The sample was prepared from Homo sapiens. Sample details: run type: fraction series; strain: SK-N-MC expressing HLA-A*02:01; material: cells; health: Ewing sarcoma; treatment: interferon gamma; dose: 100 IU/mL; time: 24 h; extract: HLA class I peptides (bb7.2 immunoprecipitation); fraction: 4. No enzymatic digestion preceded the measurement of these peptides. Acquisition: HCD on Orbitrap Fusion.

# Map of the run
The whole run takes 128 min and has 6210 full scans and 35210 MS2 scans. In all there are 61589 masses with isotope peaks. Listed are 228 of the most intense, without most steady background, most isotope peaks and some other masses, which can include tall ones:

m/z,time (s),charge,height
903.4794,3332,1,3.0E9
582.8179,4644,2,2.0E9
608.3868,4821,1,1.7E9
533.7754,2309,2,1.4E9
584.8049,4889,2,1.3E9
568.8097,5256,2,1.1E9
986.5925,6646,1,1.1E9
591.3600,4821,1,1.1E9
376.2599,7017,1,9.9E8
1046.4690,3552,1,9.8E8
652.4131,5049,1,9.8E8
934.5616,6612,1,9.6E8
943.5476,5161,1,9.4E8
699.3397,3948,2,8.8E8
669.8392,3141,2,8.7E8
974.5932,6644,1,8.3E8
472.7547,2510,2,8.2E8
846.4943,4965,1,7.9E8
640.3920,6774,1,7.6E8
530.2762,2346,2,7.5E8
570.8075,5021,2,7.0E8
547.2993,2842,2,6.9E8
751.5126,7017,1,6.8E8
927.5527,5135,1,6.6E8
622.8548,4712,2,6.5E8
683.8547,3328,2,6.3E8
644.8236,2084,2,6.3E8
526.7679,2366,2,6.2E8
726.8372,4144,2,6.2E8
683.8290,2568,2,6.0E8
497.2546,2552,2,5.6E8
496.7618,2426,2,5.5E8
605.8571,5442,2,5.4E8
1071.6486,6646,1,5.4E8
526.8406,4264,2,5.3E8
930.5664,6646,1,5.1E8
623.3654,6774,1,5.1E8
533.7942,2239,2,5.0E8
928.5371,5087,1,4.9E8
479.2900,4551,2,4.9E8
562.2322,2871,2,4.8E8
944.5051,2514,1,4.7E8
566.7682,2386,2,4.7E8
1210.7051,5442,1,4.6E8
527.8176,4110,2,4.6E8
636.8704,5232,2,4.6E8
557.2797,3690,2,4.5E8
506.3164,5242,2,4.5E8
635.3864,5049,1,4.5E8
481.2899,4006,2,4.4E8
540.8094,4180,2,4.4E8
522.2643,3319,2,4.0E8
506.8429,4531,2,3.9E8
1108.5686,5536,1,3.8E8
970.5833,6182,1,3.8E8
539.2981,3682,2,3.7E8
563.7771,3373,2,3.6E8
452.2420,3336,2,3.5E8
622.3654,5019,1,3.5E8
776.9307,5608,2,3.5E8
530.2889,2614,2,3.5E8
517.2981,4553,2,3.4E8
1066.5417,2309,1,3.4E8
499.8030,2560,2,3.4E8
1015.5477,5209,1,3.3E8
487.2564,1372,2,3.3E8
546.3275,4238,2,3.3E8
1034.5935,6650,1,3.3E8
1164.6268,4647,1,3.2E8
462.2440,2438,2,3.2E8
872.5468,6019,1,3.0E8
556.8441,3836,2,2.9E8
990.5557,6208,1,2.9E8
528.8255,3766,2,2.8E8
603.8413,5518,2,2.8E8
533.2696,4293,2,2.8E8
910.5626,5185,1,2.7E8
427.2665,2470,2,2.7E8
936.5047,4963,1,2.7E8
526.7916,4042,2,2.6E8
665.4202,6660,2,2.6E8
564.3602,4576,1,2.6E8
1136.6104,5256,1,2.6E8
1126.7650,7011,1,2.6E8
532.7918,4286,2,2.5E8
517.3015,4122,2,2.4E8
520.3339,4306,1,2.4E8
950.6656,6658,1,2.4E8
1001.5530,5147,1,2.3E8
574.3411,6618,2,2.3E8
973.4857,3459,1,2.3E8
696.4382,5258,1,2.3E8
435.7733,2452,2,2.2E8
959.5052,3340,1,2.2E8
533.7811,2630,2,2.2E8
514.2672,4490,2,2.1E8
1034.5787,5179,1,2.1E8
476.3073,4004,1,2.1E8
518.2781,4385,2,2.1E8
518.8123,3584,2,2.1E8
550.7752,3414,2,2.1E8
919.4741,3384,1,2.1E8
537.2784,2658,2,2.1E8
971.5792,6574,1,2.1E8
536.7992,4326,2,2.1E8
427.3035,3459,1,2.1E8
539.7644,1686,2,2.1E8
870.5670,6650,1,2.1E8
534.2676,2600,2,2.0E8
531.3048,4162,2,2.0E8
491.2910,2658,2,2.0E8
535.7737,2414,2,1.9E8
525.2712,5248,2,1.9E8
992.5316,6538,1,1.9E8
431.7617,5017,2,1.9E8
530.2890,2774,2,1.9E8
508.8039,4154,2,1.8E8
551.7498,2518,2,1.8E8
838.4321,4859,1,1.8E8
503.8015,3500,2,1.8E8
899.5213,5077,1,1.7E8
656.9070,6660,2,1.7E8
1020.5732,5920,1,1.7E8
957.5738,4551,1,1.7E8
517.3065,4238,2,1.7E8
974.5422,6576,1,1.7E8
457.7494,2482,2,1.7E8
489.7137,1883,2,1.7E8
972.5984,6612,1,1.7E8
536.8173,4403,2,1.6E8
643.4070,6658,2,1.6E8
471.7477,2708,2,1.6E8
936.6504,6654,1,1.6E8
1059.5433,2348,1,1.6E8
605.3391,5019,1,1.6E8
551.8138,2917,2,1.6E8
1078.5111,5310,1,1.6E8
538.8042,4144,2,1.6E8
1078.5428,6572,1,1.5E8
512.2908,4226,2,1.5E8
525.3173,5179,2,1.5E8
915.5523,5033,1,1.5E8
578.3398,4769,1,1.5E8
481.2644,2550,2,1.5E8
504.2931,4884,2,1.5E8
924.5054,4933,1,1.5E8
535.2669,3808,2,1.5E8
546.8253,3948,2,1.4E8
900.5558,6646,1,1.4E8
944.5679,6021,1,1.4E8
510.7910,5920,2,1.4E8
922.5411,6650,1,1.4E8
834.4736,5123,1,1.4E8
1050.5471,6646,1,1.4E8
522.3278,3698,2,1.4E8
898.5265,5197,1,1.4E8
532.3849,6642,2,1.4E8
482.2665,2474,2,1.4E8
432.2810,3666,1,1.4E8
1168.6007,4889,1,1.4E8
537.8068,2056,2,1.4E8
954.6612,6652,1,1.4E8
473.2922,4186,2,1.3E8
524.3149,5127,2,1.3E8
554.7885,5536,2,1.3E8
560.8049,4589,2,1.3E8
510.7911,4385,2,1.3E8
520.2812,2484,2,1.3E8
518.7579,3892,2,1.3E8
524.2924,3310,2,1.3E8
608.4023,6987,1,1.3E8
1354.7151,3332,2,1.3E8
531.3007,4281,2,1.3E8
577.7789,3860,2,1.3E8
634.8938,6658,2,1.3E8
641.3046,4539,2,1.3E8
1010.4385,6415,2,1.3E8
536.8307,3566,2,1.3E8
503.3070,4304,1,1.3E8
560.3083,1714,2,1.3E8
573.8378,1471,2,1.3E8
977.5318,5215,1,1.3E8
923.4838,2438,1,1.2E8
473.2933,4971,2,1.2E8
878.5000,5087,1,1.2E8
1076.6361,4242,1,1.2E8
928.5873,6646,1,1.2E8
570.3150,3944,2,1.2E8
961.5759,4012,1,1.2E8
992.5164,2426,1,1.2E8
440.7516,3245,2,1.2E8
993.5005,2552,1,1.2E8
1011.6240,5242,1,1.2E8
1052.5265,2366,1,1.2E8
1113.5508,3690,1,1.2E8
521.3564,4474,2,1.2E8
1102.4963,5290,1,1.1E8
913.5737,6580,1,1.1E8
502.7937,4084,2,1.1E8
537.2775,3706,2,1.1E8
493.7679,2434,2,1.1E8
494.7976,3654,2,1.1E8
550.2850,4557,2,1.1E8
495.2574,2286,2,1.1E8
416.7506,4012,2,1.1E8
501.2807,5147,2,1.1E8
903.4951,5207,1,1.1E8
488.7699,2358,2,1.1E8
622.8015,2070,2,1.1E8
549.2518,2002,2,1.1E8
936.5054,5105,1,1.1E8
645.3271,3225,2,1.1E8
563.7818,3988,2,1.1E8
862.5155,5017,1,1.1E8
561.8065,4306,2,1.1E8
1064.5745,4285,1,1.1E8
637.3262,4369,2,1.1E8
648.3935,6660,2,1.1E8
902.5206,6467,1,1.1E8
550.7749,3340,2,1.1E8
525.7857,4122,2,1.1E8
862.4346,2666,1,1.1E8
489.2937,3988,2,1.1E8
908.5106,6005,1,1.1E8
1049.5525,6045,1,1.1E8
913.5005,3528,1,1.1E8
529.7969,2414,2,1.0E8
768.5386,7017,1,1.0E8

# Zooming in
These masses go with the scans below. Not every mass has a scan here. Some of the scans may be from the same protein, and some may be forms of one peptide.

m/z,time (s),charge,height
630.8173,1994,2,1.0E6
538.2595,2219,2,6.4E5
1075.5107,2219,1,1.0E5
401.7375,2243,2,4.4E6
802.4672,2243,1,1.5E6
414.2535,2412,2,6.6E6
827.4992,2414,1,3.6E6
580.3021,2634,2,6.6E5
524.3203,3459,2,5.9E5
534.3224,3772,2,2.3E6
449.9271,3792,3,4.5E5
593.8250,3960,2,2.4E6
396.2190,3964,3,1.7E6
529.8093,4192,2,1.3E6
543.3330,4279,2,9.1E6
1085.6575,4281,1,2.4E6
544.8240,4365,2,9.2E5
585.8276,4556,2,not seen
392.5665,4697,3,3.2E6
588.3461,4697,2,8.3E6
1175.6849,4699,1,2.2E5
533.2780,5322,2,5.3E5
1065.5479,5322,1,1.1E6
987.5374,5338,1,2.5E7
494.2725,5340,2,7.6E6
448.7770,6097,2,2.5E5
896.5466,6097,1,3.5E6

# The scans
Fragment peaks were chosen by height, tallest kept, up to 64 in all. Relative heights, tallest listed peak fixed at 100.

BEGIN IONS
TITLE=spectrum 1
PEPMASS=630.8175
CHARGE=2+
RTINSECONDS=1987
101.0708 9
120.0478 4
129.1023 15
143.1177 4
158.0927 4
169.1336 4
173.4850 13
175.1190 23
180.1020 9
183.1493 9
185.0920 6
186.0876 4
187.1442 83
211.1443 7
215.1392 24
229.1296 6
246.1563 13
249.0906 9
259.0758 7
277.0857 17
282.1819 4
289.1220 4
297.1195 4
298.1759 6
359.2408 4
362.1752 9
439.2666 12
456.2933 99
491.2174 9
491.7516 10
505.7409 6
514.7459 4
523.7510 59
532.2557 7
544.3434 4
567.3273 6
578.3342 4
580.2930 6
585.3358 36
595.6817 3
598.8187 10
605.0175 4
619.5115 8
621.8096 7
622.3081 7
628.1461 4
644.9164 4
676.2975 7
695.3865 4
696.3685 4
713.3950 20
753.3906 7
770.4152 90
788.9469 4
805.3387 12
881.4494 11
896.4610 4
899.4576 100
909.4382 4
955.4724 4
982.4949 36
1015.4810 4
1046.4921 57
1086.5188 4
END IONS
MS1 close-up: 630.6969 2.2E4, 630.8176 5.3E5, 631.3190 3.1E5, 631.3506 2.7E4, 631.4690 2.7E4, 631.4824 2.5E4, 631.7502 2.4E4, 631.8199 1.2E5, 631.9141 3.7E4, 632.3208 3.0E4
Potential peptides:
- TLM(ox)EGQEPIAR, probability 0.99
Protein: Ubiquitin carboxyl-terminal hydrolase 15 (USP15, Q9Y4E8)
Fragment assignments:
899.46,y8
456.29,y4
770.42,y7
187.14,a2
523.75,y9^2
1046.49,y9
585.34,y5
982.49,y9-64
215.14,b2
175.12,y1
713.40,y6
277.09,int M(ox)E
246.16,y2
805.34,b7
439.27,y4-17
881.45,y8-18
491.75,y9-64^2
598.82,p-64^2
183.15,int PI-28
101.07,imm(Q)
249.09,int M(ox)E-28
491.22,b4
362.18,b3
259.08,int M(ox)E-18
622.31,p-17^2
621.81,p-18^2
211.14,int PI
676.30,b6
753.39,y7-17
567.33,y5-18
580.29,y10^2
229.13,y2-17
298.18,b3-64
282.18,int PIA
696.37,y6-17
359.24,y3
158.09,y1-17
1015.48,b9
186.09,int GQ
1086.52,b10
695.39,y6-18
514.75,y9-18^2

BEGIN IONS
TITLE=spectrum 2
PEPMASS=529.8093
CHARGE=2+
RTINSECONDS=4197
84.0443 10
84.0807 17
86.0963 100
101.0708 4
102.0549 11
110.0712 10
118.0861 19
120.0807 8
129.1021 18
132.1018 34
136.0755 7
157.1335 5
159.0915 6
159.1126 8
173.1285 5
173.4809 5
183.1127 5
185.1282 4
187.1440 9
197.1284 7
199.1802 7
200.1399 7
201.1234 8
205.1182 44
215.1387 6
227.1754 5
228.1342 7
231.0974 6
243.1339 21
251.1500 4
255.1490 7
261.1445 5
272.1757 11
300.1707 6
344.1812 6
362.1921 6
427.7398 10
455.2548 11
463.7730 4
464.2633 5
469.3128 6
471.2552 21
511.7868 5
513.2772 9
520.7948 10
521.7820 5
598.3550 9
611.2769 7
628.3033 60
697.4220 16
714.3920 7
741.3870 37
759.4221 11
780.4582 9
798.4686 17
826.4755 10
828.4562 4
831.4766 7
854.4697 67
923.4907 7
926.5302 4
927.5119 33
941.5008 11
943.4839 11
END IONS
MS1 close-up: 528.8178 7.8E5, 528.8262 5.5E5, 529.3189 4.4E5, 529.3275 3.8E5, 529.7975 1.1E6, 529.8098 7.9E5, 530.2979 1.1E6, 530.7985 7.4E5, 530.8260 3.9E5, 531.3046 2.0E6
Potential peptides:
- KLNLEVTEL, probability 0.99
Protein: Alpha-parvin (PARVA, Q9NVD7) (or a close relative)
Fragment assignments:
86.10,imm(L/I)
132.10,y1
927.51,b8
243.13,y2-18
84.08,imm(K-17)
798.47,b7
697.42,b6
102.05,imm(E)
455.25,b8-18^2
84.04,imm(E-18)
598.36,b5
780.46,b7-18
344.18,y3-18
469.31,b4
362.19,y3
464.26,b8^2
261.14,y2

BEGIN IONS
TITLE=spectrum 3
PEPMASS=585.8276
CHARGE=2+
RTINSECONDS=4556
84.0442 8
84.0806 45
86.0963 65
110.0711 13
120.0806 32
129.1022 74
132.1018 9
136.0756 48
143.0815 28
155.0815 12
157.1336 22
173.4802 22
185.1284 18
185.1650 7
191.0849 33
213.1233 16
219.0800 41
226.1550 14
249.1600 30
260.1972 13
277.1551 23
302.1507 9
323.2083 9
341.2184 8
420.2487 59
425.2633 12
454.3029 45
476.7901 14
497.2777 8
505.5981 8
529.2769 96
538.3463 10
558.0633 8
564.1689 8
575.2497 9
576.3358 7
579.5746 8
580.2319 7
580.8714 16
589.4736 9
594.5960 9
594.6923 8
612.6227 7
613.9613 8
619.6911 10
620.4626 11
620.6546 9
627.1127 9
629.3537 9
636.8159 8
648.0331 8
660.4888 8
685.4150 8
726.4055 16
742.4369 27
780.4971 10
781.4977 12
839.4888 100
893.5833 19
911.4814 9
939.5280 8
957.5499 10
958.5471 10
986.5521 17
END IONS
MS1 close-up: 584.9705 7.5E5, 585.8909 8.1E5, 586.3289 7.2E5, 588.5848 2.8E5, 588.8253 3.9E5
Potential peptides:
- SMLPGFLHRL, probability 0.99
Protein: Actin-related protein 10 (ACTR10, Q9NZ32)
Fragment assignments:
839.49,y7
86.10,imm(L/I)
420.25,y7^2
219.08,b2
191.08,a2
120.08,imm(F)
742.44,y6
476.79,y8^2
110.07,imm(H)
425.26,y3
538.35,y4
302.15,int PGF
132.10,y1
685.42,y5

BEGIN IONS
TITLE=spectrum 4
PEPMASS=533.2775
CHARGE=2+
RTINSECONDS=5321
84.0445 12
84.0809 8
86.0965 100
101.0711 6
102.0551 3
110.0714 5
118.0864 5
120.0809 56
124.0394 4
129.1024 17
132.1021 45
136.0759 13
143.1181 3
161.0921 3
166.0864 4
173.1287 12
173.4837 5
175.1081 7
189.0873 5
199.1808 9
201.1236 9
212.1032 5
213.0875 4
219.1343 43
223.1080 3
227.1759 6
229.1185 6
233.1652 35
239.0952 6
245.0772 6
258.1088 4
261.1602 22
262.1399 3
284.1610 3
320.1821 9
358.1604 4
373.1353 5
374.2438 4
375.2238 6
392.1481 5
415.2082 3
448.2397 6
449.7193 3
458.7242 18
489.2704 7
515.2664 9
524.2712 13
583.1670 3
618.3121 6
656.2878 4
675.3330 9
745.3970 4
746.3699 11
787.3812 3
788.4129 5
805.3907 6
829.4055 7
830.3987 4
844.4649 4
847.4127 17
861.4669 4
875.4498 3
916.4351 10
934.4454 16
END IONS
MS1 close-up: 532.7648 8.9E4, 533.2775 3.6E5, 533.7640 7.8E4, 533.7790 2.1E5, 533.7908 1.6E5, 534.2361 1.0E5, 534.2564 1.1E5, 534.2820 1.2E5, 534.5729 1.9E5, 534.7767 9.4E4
Potential peptides:
- FLLDEQTSL, probability 0.99
Protein: Lipid scramblase CLPTM1L (CLPTM1L, Q96KA5)
Fragment assignments:
86.10,imm(L/I)
120.08,imm(F)
132.10,y1
219.13,y2
233.17,a2
261.16,b2
847.41,b7
934.45,b8
524.27,p-18^2
84.04,imm(E-18)
746.37,b6
916.44,b8-18
199.18,int LL-28
201.12,y2-18
320.18,y3
489.27,b4
829.41,b7-18
101.07,imm(Q)
618.31,b5
245.08,int DE
448.24,y4
229.12,int LD
805.39,y7
227.18,int LL
189.09,int TS
373.14,int DEQ
358.16,int LDE
374.24,b3
830.40,b7-17
258.11,int EQ
102.06,imm(E)
161.09,int TS-28
787.38,y7-18

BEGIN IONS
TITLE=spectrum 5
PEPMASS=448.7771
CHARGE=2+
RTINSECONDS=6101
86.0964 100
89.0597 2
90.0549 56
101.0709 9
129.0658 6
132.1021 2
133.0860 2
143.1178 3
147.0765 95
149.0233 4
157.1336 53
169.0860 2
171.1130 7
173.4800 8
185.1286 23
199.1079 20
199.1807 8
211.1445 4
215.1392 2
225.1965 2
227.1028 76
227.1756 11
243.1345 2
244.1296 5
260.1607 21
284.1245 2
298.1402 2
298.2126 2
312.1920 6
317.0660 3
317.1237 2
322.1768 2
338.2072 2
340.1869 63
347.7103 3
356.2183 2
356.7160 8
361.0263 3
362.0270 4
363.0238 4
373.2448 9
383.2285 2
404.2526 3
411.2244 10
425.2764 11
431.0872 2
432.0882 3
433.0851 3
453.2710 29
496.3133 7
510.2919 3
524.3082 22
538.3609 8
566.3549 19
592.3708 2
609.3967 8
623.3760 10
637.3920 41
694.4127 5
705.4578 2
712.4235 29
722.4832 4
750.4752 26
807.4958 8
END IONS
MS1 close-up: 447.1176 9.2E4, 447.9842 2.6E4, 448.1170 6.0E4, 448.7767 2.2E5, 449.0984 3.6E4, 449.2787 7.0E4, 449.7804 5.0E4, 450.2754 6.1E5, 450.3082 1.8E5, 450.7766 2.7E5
Potential peptides:
- ALPELLLGA, probability 0.99
Protein: Reticulophagy regulator 3 (RETREG3, Q86VR2)
Fragment assignments:
86.10,imm(L/I)
147.08,y2
227.10,int PE
340.19,int LPE
90.05,y1
157.13,a2
637.39,b6
712.42,y7
453.27,int LPEL
750.48,b7
185.13,b2
524.31,b5
260.16,y3
199.11,int PE-28
566.35,int PELLL
227.18,int LL
623.38,int PELLLG
411.22,b4
373.24,y4
807.50,b8
609.40,a6
199.18,int LL-28
171.11,int LG
496.31,a5
129.07,y2-18
694.41,y7-18
722.48,a7
211.14,int LP
143.12,int LG-28
243.13,int EL
322.18,int LPE-18
215.14,int EL-28
383.23,a4
356.22,int ELL
338.21,int ELL-18

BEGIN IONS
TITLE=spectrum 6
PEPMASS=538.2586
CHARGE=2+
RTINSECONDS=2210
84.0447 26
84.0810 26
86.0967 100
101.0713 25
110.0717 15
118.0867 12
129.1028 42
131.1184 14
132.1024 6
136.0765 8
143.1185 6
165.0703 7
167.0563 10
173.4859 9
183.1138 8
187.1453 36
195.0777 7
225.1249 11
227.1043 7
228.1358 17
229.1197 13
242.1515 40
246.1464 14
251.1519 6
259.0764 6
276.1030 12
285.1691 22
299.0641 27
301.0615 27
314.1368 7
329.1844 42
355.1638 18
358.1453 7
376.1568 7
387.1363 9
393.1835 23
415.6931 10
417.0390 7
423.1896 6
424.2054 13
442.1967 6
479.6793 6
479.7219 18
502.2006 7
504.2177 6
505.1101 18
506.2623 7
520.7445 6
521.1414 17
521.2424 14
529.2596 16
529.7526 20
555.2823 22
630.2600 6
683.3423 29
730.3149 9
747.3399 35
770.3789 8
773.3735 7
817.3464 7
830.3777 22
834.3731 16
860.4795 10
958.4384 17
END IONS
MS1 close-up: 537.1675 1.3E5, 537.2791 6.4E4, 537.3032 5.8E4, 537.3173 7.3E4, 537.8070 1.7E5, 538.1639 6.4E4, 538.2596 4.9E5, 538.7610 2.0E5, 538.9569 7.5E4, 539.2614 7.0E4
Potential peptides:
- IQSPEQM(ox)QV, probability 0.99
Protein: Thymidine phosphorylase (TYMP, P19971)
Fragment assignments:
86.10,imm(L/I)
329.18,b3
242.15,b2
747.34,y6
683.34,b6
84.04,imm(E-18)
101.07,imm(Q)
393.18,y3
555.28,b5
830.38,b7
529.75,p-17^2
355.16,int PEQ
228.14,y2-18
958.44,b8
834.37,y7
529.26,p-18^2
521.24,y4
246.15,y2
229.12,y2-17
118.09,y1
276.10,int QM(ox)
225.12,b2-17
730.31,y6-17
770.38,y7-64
817.35,y7-17
314.14,int SPE
227.10,int PE
502.20,int PEQM(ox)
506.26,p-64^2
376.16,y3-17
442.20,int QSPE
630.26,int PEQM(ox)Q
504.22,y4-17

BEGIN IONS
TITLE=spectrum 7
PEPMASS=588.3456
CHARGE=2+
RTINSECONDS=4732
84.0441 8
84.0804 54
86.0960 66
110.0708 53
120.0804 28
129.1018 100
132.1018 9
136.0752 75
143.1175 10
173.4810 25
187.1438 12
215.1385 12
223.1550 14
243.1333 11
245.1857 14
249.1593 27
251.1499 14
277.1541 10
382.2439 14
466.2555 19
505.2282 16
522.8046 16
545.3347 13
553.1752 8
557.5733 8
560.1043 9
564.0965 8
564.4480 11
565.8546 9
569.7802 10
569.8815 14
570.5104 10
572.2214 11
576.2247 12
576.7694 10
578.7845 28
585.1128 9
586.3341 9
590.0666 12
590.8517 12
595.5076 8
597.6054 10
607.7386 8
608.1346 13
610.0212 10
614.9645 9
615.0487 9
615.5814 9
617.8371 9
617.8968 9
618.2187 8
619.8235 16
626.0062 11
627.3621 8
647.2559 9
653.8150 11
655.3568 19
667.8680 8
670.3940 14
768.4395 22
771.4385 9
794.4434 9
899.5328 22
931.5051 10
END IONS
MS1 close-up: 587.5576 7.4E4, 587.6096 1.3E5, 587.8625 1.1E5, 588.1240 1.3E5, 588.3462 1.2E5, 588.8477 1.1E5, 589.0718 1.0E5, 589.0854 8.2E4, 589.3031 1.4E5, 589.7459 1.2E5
Potential peptides:
- YLKEFIHIL, probability 0.95
Protein: Actin-related protein 10 (ACTR10, Q9NZ32)
Fragment assignments:
136.08,imm(Y)
86.10,imm(L/I)
84.08,imm(K-17)
110.07,imm(H)
120.08,imm(F)
249.16,a2
899.53,y7
466.26,b7^2
245.19,y2
382.24,y3
931.51,b7
277.15,b2
794.44,b6
771.44,y6
132.10,y1
84.04,imm(E-18)

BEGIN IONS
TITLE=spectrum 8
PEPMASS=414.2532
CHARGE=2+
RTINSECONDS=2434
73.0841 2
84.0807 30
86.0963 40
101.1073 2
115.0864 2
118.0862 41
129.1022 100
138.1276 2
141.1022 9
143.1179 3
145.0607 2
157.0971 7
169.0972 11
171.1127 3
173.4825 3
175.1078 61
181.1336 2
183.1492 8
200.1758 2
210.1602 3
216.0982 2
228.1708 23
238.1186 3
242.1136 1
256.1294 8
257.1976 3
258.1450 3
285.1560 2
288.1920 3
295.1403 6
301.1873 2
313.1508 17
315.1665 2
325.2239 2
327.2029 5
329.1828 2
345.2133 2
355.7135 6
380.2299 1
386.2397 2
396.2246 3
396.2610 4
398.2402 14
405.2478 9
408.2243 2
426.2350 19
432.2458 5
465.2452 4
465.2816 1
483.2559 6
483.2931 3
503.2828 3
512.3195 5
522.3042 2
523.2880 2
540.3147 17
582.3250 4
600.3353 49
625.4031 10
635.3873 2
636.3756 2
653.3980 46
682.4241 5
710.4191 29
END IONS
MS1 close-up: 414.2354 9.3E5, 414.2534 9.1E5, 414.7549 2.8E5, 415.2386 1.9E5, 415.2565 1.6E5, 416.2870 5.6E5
Potential peptides:
- KVPASGLGV, probability 0.99
Protein: Ankyrin repeat domain-containing protein 27 (ANKRD27, Q96NW4)
Fragment assignments:
175.11,y2
600.34,y7
653.40,b7
118.09,y1
86.10,imm(L/I)
84.08,imm(K-17)
710.42,b8
228.17,b2
426.24,int PASGL
313.15,int PASG
540.31,b6
169.10,int PA
625.40,a7
141.10,int PA-28
405.25,p-18^2
256.13,int PAS
157.10,y2-18
483.26,int PASGLG
355.71,b8^2
432.25,y5
682.42,a8
327.20,b7^2
512.32,a6
582.33,y7-18
396.26,b4
210.16,b2-18
143.12,int GL-28
258.15,int SGL
171.11,int GL
503.28,y6
483.29,b5
238.12,int PAS-18
288.19,y3
636.38,b7-17
200.18,a2
635.39,b7-18
216.10,int ASG
523.29,b6-17
325.22,b3
101.11,a1
345.21,y4
329.18,int ASGL
522.30,b6-18
315.17,int SGLG
145.06,int SG
465.28,b5-18

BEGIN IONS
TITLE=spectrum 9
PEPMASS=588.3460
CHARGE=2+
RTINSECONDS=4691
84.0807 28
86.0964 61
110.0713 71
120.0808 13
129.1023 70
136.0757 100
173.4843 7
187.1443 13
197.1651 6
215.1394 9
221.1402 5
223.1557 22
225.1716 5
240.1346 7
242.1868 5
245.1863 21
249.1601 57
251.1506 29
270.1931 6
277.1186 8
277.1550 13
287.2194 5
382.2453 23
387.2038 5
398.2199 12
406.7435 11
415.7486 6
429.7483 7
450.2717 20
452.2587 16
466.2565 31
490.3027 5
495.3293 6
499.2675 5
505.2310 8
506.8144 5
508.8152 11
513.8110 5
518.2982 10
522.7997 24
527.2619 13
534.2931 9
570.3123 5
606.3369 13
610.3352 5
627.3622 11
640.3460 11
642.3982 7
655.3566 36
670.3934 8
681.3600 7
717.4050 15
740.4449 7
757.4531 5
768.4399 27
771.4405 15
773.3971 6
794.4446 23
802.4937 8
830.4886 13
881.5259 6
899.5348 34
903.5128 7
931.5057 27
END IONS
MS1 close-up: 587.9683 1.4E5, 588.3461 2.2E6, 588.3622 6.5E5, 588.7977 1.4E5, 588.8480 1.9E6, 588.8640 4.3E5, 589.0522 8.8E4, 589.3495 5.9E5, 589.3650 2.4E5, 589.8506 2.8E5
The same precursor as scan 7. The peaks in common include that scan's b2, b6, b7, b7^2, y2, y3, y6 and y7.
Potential peptides:
- YLKEFIHIL, probability 0.99
Protein: Actin-related protein 10 (ACTR10, Q9NZ32)
Fragment assignments:
136.08,imm(Y)
110.07,imm(H)
86.10,imm(L/I)
249.16,a2
899.53,y7
466.26,b7^2
251.15,int IH
84.08,imm(K-17)
931.51,b7
522.80,b8^2
794.44,b6
382.25,y3
223.16,int IH-28
245.19,y2
450.27,y7^2
771.44,y6
120.08,imm(F)
527.26,int EFIH
277.16,b2
398.22,int FIH
518.30,int LKEF
534.29,b4
277.12,int EF
642.40,y5
681.36,b5
903.51,a7
881.53,y7-18
495.33,y4
506.81,y8^2
242.19,int LK

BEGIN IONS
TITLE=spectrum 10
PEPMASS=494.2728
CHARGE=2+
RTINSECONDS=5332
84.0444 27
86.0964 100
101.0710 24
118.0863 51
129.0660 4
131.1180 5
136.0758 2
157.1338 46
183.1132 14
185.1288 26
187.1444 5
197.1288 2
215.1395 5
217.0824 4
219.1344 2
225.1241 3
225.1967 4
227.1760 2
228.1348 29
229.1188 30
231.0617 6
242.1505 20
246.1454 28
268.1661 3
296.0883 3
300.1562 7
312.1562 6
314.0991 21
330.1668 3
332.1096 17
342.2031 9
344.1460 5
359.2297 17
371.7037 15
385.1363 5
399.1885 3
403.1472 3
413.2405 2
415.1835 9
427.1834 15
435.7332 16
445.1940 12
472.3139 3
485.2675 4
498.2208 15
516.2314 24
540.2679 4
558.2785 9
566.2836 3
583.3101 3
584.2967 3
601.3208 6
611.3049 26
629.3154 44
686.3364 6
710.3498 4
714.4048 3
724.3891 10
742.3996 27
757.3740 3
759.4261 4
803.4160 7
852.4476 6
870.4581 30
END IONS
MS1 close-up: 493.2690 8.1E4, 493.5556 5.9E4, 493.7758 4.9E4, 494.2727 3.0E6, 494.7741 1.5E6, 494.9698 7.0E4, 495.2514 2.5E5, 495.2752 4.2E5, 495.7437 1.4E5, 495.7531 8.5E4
Potential peptides:
- DDTLALLNL, probability 0.90
Fragment assignments:
86.10,imm(L/I)
157.13,int LA-28
629.32,b6
229.12,y2-17
228.13,y2-18
246.15,y2
742.40,b7
611.30,b6-18
185.13,int LA
516.23,b5
314.10,b3-18
359.23,y3
332.11,b3
498.22,b5-18
427.18,b4-18
445.19,b4
724.39,b7-18
342.20,y3-17
312.16,int DTL-18
231.06,b2
601.32,a6
215.14,int TL
187.14,int TL-28
485.27,p-18^2
217.08,int DT
472.31,y4
330.17,int DTL
714.40,a7
197.13,int TL-18
227.18,int LL
Probable second peptide in the scan: DLADLTQLV, charge 2, m/z 494.27; its peaks: y1 118.09, b3 300.16, b4 415.18, b7 757.37, y7 759.43, b8 870.46

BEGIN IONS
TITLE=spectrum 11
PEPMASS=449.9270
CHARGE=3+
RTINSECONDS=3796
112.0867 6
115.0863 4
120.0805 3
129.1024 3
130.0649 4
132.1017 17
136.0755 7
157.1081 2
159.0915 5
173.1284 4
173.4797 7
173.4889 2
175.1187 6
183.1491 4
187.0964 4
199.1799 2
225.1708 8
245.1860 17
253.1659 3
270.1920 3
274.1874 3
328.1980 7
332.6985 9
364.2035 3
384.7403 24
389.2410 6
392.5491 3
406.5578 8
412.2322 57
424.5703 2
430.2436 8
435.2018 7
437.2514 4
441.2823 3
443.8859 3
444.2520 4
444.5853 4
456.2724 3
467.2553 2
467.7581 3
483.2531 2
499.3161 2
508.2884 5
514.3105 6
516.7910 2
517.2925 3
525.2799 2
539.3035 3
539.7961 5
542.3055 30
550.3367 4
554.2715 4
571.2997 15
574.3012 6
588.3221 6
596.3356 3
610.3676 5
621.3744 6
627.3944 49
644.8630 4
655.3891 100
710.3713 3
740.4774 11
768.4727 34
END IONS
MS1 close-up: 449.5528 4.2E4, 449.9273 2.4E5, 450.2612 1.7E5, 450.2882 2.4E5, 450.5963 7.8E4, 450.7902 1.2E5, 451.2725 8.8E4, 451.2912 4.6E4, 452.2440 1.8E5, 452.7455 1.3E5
Potential peptides:
- RLWDRAYVRL, probability 0.99
Protein: Reticulophagy regulator 3 (RETREG3, Q86VR2)
Fragment assignments:
132.10,y1
571.30,b4
136.08,imm(Y)
112.09,imm(R-17)
389.24,y6^2
621.37,y5
539.80,y8^2
159.09,imm(W)
554.27,b4-17
444.59,p-17^3 isotope
550.34,y4
444.25,p-17^3
364.20,b5^2
456.27,b3
270.19,b2
253.17,b2-17
710.37,b5-17
596.34,y9^2

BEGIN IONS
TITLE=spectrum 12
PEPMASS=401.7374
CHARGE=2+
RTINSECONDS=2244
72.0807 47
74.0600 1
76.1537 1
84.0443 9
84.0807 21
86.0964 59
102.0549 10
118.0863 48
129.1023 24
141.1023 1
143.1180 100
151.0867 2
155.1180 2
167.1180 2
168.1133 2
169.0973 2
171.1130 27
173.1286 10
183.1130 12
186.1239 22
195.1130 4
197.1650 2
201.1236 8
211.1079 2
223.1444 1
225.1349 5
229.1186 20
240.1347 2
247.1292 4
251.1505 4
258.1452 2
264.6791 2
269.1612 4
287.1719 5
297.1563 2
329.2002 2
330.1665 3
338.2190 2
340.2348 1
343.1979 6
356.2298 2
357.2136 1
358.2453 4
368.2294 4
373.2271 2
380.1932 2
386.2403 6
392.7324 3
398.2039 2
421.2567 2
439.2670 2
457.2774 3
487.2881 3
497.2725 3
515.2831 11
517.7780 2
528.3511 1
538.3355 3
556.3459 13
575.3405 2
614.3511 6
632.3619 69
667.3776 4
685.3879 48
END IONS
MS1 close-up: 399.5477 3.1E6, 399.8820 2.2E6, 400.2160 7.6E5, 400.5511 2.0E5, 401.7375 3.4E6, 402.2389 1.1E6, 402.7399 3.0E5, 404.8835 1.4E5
Potential peptides:
- GLGKTVEV, probability 0.99
Protein: E3 ubiquitin-protein ligase SHPRH (SHPRH, Q149N8)
Fragment assignments:
143.12,a2
632.36,y6
86.10,imm(L/I)
685.39,b7
118.09,y1
72.08,imm(V)
171.11,b2
186.12,int GK
84.08,imm(K-17)
229.12,y2-18
556.35,b6
183.11,int TV-18
173.13,int TV-28
102.05,imm(E)
84.04,imm(E-18)
201.12,int TV
343.20,b7^2
614.35,y6-18
386.24,int GKTV
287.17,int GKT
269.16,int GKT-18
247.13,y2
667.38,b7-18
330.17,int TVE
392.73,p-18^2
538.34,b6-18
457.28,b5
356.23,b4
338.22,b4-18
439.27,b5-18
575.34,y5
373.23,y7^2
528.35,a6
74.06,imm(T)

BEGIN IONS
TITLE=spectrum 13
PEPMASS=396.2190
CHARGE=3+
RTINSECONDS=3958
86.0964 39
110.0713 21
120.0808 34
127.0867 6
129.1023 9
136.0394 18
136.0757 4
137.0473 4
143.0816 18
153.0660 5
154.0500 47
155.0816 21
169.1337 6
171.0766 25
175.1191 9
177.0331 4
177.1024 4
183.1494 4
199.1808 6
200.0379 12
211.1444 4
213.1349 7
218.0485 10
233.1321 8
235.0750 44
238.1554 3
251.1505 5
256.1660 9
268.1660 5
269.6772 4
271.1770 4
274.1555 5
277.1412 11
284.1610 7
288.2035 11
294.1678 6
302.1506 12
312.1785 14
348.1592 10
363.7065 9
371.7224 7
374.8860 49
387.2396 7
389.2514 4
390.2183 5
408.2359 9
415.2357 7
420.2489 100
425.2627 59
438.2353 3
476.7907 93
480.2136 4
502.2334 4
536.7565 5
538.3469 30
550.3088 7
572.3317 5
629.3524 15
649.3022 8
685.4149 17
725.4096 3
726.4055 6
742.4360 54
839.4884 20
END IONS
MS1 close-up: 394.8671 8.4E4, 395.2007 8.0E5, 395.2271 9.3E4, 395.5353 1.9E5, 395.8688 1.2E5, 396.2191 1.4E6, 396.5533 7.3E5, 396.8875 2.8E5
Relative to scan 3, the neutral mass is about 15.99 Da heavier. Recurring here: scan 3's y3, y4, y5, y6, y7, y7^2 and y8^2. Moved by the same mass: that scan's b2 to 235.08.
Potential peptides:
- SM(ox)LPGFLHRL, probability 0.99
Protein: Actin-related protein 10 (ACTR10, Q9NZ32)
Fragment assignments:
420.25,y7^2
476.79,y8^2
425.26,y3
742.44,y6
374.89,p-64^3
235.08,b2
86.10,imm(L/I)
120.08,imm(F)
538.35,y4
171.08,b2-64
110.07,imm(H)
155.08,int PG
839.49,y7
685.41,y5
302.15,int PGF
288.20,y2
348.16,b3
408.24,y3-17
649.30,b6
213.13,y3^2
550.31,y9^2
371.72,y6^2
284.16,b3-64
415.24,int LPGF
294.17,int HR
127.09,int PG-28
390.22,p-18^3
251.15,int LH
268.17,int LPG
269.68,y4^2
271.18,y2-17
183.15,int LP-28
502.23,b5
211.14,int LP
438.24,b5-64
725.41,y6-17

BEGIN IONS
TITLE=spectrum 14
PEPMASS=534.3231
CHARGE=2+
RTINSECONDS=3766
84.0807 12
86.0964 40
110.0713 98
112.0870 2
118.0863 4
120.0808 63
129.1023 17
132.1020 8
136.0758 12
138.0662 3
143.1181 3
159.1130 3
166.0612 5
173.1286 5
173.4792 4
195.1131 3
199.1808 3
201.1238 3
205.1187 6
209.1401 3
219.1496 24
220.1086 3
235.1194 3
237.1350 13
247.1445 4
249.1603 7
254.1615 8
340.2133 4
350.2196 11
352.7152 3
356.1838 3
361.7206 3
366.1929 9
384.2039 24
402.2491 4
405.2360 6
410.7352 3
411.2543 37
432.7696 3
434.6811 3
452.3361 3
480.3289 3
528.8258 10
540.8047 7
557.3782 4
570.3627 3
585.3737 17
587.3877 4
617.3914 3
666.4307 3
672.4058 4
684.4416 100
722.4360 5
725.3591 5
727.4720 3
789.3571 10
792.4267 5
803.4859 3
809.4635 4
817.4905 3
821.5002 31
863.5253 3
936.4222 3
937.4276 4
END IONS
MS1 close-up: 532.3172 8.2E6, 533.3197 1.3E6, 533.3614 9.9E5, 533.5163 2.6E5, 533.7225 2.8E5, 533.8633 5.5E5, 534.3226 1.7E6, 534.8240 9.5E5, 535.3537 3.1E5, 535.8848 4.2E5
Potential peptides:
- FVHPRLLSV, probability 0.98
Protein: Reticulophagy regulator 3 (RETREG3, Q86VR2)
Fragment assignments:
684.44,y6
110.07,imm(H)
120.08,imm(F)
86.10,imm(L/I)
411.25,y7^2
821.50,y7
219.15,a2
384.20,b3
237.14,int VH
366.19,b3-18
254.16,int PR
205.12,y2
173.13,int LS-28
587.39,y5
402.25,y7-18^2
118.09,y1
247.14,b2
570.36,y5-17
480.33,int PRLL
201.12,int LS
235.12,int HP
803.49,y7-18
863.53,b7
209.14,int VH-28
666.43,y6-18
112.09,imm(R-17)

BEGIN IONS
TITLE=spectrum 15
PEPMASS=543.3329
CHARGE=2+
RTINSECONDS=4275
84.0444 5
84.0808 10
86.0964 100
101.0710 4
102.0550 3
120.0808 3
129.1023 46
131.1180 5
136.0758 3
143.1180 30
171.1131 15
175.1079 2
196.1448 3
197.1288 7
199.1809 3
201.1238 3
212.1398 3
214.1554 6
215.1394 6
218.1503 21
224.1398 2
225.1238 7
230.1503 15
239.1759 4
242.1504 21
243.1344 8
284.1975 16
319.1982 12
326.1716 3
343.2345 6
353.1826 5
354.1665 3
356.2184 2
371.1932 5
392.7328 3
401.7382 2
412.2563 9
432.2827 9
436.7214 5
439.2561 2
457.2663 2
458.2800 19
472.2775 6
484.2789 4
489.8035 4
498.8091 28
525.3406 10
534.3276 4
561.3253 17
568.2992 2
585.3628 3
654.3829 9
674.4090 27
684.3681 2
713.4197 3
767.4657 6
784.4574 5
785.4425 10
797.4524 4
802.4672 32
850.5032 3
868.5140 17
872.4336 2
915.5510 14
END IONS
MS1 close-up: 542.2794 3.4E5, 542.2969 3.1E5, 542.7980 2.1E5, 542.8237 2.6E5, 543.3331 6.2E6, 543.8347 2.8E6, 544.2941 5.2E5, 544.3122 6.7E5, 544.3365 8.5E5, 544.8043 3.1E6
Potential peptides:
- GLIQIELTKA, probability 0.99
Protein: WD repeat-containing protein 75 (WDR75, Q8IWA0)
Fragment assignments:
86.10,imm(L/I)
802.47,y7
143.12,a2
498.81,b9^2
674.41,y6
218.15,y2
242.15,int IQ
458.28,y8^2
561.33,y5
868.51,b8
284.20,b3
171.11,b2
230.15,int TK
915.55,y8
319.20,y3
84.08,imm(K-17)
525.34,b5
785.44,y7-17
654.38,b6
432.28,y4
412.26,b4
243.13,int IE
197.13,int LT-18
225.12,int IE-18
215.14,int LT
343.23,int LTK
767.47,b7
214.16,int IQ-28
472.28,int ELTK
371.19,int QIE
784.46,y7-18
84.04,imm(E-18)
353.18,int QIE-18
534.33,p-18^2
489.80,b9-18^2
484.28,int IQIE
101.07,imm(Q)
201.12,y2-17
392.73,y7-18^2
212.14,int TK-18
102.06,imm(E)
850.50,b8-18
457.27,int IELT
356.22,int IEL
401.74,y7^2

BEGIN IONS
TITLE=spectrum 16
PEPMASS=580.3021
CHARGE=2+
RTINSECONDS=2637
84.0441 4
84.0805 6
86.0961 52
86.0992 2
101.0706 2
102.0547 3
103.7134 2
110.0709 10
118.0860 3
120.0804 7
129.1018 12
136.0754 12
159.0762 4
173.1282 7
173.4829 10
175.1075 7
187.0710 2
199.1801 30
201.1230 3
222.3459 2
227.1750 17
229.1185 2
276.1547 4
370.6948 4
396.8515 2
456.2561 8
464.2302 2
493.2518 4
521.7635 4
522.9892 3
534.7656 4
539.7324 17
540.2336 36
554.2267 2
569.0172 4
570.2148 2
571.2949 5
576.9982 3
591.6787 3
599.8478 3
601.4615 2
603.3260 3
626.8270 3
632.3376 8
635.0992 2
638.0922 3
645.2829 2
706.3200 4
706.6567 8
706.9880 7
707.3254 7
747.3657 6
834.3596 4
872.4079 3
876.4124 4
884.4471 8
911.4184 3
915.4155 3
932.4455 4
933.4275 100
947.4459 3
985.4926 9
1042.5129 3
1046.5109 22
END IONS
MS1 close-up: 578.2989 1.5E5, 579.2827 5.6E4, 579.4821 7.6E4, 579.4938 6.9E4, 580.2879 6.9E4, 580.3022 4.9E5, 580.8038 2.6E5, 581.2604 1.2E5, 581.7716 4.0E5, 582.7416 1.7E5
Potential peptides:
- ILGEDREATGV, probability 0.99
Protein: Transcription elongation factor SPT5 (SUPT5H, O00267)
Fragment assignments:
933.43,y9
86.10,imm(L/I)
199.18,a2
1046.51,y10
227.18,b2
985.49,b9
884.45,b8
632.34,y6
175.11,y2
747.37,y7
571.29,p-18^2
159.08,int TG
84.04,imm(E-18)
521.76,b10^2
276.15,y3
876.41,y8
493.25,b9^2
1042.51,b10
102.05,imm(E)
118.09,y1
915.42,y9-18
187.07,int GE

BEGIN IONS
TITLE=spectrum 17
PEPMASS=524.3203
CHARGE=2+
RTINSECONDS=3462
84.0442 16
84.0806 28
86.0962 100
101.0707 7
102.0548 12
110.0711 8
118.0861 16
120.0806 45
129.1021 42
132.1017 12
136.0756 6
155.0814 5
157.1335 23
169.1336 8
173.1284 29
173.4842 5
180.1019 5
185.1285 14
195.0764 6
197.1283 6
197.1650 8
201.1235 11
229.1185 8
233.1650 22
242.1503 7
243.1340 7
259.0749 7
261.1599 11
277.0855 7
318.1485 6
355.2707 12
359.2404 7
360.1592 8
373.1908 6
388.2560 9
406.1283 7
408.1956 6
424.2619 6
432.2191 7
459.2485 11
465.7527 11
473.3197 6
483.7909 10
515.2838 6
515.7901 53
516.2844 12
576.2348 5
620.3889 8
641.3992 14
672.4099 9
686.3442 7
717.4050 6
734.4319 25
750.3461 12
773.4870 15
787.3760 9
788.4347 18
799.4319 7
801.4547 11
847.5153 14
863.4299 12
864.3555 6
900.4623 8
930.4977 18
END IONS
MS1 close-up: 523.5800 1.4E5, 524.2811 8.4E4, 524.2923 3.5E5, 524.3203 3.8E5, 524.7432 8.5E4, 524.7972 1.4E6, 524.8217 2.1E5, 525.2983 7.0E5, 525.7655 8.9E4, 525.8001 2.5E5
Potential peptides:
- SLINFGRKL, probability 0.99
Protein: TBC1 domain family member 5 (TBC1D5, Q92609)
Fragment assignments:
86.10,imm(L/I)
120.08,imm(F)
173.13,a2
84.08,imm(K-17)
734.43,y6
788.43,b7
847.52,y7
132.10,y1
201.12,b2
620.39,y5
473.32,y4
717.41,y6-17
424.26,y7^2

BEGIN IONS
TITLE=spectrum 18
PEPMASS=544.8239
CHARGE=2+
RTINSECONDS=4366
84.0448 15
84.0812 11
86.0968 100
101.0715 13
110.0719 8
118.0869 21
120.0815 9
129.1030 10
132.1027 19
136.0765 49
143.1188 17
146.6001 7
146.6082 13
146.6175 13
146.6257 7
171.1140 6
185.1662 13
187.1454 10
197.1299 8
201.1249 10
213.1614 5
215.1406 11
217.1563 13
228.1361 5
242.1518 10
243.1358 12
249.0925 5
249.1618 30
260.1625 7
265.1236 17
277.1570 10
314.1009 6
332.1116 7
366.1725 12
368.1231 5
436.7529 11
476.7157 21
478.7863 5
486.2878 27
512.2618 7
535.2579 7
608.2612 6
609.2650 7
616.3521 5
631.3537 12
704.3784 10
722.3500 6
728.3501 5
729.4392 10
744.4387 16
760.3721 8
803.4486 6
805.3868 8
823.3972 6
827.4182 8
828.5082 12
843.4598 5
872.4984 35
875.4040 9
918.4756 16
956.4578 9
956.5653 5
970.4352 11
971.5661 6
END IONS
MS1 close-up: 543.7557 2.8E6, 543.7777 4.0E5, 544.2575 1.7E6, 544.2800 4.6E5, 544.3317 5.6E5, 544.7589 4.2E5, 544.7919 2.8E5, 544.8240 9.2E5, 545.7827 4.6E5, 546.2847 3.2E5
Potential peptides:
- KIM(ox)ELLQVV, probability 0.98
Protein: Ankyrin repeat domain-containing protein 27 (ANKRD27, Q96NW4)
Fragment assignments:
86.10,imm(L/I)
872.50,b7
486.29,b8^2
118.09,y1
744.44,b6
84.04,imm(E-18)
101.07,imm(Q)
217.16,y2
631.35,b5
84.08,imm(K-17)
436.75,b7^2
971.57,b8

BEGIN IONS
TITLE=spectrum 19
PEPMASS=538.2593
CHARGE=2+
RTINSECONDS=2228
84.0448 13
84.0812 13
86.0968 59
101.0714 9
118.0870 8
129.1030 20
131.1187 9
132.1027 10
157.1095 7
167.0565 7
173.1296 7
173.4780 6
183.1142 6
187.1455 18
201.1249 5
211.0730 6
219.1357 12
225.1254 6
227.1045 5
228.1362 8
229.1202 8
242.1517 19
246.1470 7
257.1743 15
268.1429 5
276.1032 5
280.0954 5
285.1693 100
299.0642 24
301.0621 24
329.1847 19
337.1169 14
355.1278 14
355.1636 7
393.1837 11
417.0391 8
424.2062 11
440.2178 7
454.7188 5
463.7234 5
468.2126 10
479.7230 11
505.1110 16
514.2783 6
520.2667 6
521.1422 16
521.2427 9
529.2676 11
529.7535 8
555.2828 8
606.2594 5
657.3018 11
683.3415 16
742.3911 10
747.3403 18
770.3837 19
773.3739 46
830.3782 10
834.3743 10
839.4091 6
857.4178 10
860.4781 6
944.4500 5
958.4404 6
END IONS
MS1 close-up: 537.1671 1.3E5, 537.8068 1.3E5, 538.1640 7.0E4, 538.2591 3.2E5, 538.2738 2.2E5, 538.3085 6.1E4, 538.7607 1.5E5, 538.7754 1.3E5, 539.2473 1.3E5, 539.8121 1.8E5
Same precursor as scan 6 and at about the same time. Shared peaks include scan 6's b7, b8, y1, y2, y3, y4, y6 and y7.
Potential peptides:
- IQSPEQM(ox)QV, probability 0.99
Protein: Thymidine phosphorylase (TYMP, P19971)
Fragment assignments:
86.10,imm(L/I)
329.18,b3
242.15,b2
747.34,y6
683.34,b6
84.04,imm(E-18)
393.18,y3
830.38,b7
834.37,y7
101.07,imm(Q)
521.24,y4
555.28,b5
118.09,y1
228.14,y2-18
229.12,y2-17
529.75,p-17^2
246.15,y2
355.16,int PEQ
958.44,b8
225.13,b2-17

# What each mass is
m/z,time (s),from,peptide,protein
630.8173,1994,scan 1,TLM(ox)EGQEPIAR,USP15
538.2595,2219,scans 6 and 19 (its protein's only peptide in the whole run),IQSPEQM(ox)QV,TYMP (rests on one peptide)
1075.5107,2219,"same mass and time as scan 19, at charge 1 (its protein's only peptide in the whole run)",IQSPEQM(ox)QV,TYMP (rests on one peptide)
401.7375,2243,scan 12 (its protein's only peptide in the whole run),GLGKTVEV,SHPRH (rests on one peptide)
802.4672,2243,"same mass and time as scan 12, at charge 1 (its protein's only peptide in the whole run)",GLGKTVEV,SHPRH (rests on one peptide)
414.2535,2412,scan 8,KVPASGLGV,ANKRD27
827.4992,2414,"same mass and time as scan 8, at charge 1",KVPASGLGV,ANKRD27
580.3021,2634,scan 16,ILGEDREATGV,SUPT5H
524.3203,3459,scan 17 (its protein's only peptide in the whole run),SLINFGRKL,TBC1D5 (rests on one peptide)
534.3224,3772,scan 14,FVHPRLLSV,RETREG3
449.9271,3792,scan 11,RLWDRAYVRL,RETREG3
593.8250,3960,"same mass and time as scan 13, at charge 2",SM(ox)LPGFLHRL,ACTR10
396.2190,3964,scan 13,SM(ox)LPGFLHRL,ACTR10
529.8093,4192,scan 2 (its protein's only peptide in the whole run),KLNLEVTEL,PARVA (or a close relative) (rests on one peptide)
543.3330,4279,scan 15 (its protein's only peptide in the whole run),GLIQIELTKA,WDR75 (rests on one peptide)
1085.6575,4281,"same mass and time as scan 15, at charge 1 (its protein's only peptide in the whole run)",GLIQIELTKA,WDR75 (rests on one peptide)
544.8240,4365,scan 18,KIM(ox)ELLQVV,ANKRD27
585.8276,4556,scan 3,SMLPGFLHRL,ACTR10
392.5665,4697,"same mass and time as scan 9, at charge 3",YLKEFIHIL,ACTR10
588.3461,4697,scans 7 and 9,YLKEFIHIL,ACTR10
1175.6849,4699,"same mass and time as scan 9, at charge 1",YLKEFIHIL,ACTR10
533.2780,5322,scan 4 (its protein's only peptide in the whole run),FLLDEQTSL,CLPTM1L (rests on one peptide)
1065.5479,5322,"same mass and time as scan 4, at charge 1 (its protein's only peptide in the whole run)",FLLDEQTSL,CLPTM1L (rests on one peptide)
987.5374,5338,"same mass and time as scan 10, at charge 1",DDTLALLNL,-
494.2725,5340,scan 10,DDTLALLNL,-
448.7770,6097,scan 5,ALPELLLGA,RETREG3
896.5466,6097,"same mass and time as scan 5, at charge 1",ALPELLLGA,RETREG3

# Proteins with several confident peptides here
- Scans 3, 7, 9 and 13: 2 peptides of Actin-related protein 10 (ACTR10, Q9NZ32). These scans cover residues 67-75 and 310-319 of its 417 residues.
- Scans 5, 11 and 14: 3 peptides of Reticulophagy regulator 3 (RETREG3, Q86VR2). These scans cover residues 129-137, 210-219 and 378-386 of its 466 residues.
- Scans 8 and 18: 2 peptides of Ankyrin repeat domain-containing protein 27 (ANKRD27, Q96NW4). These scans cover residues 729-737 and 888-896 of its 1050 residues.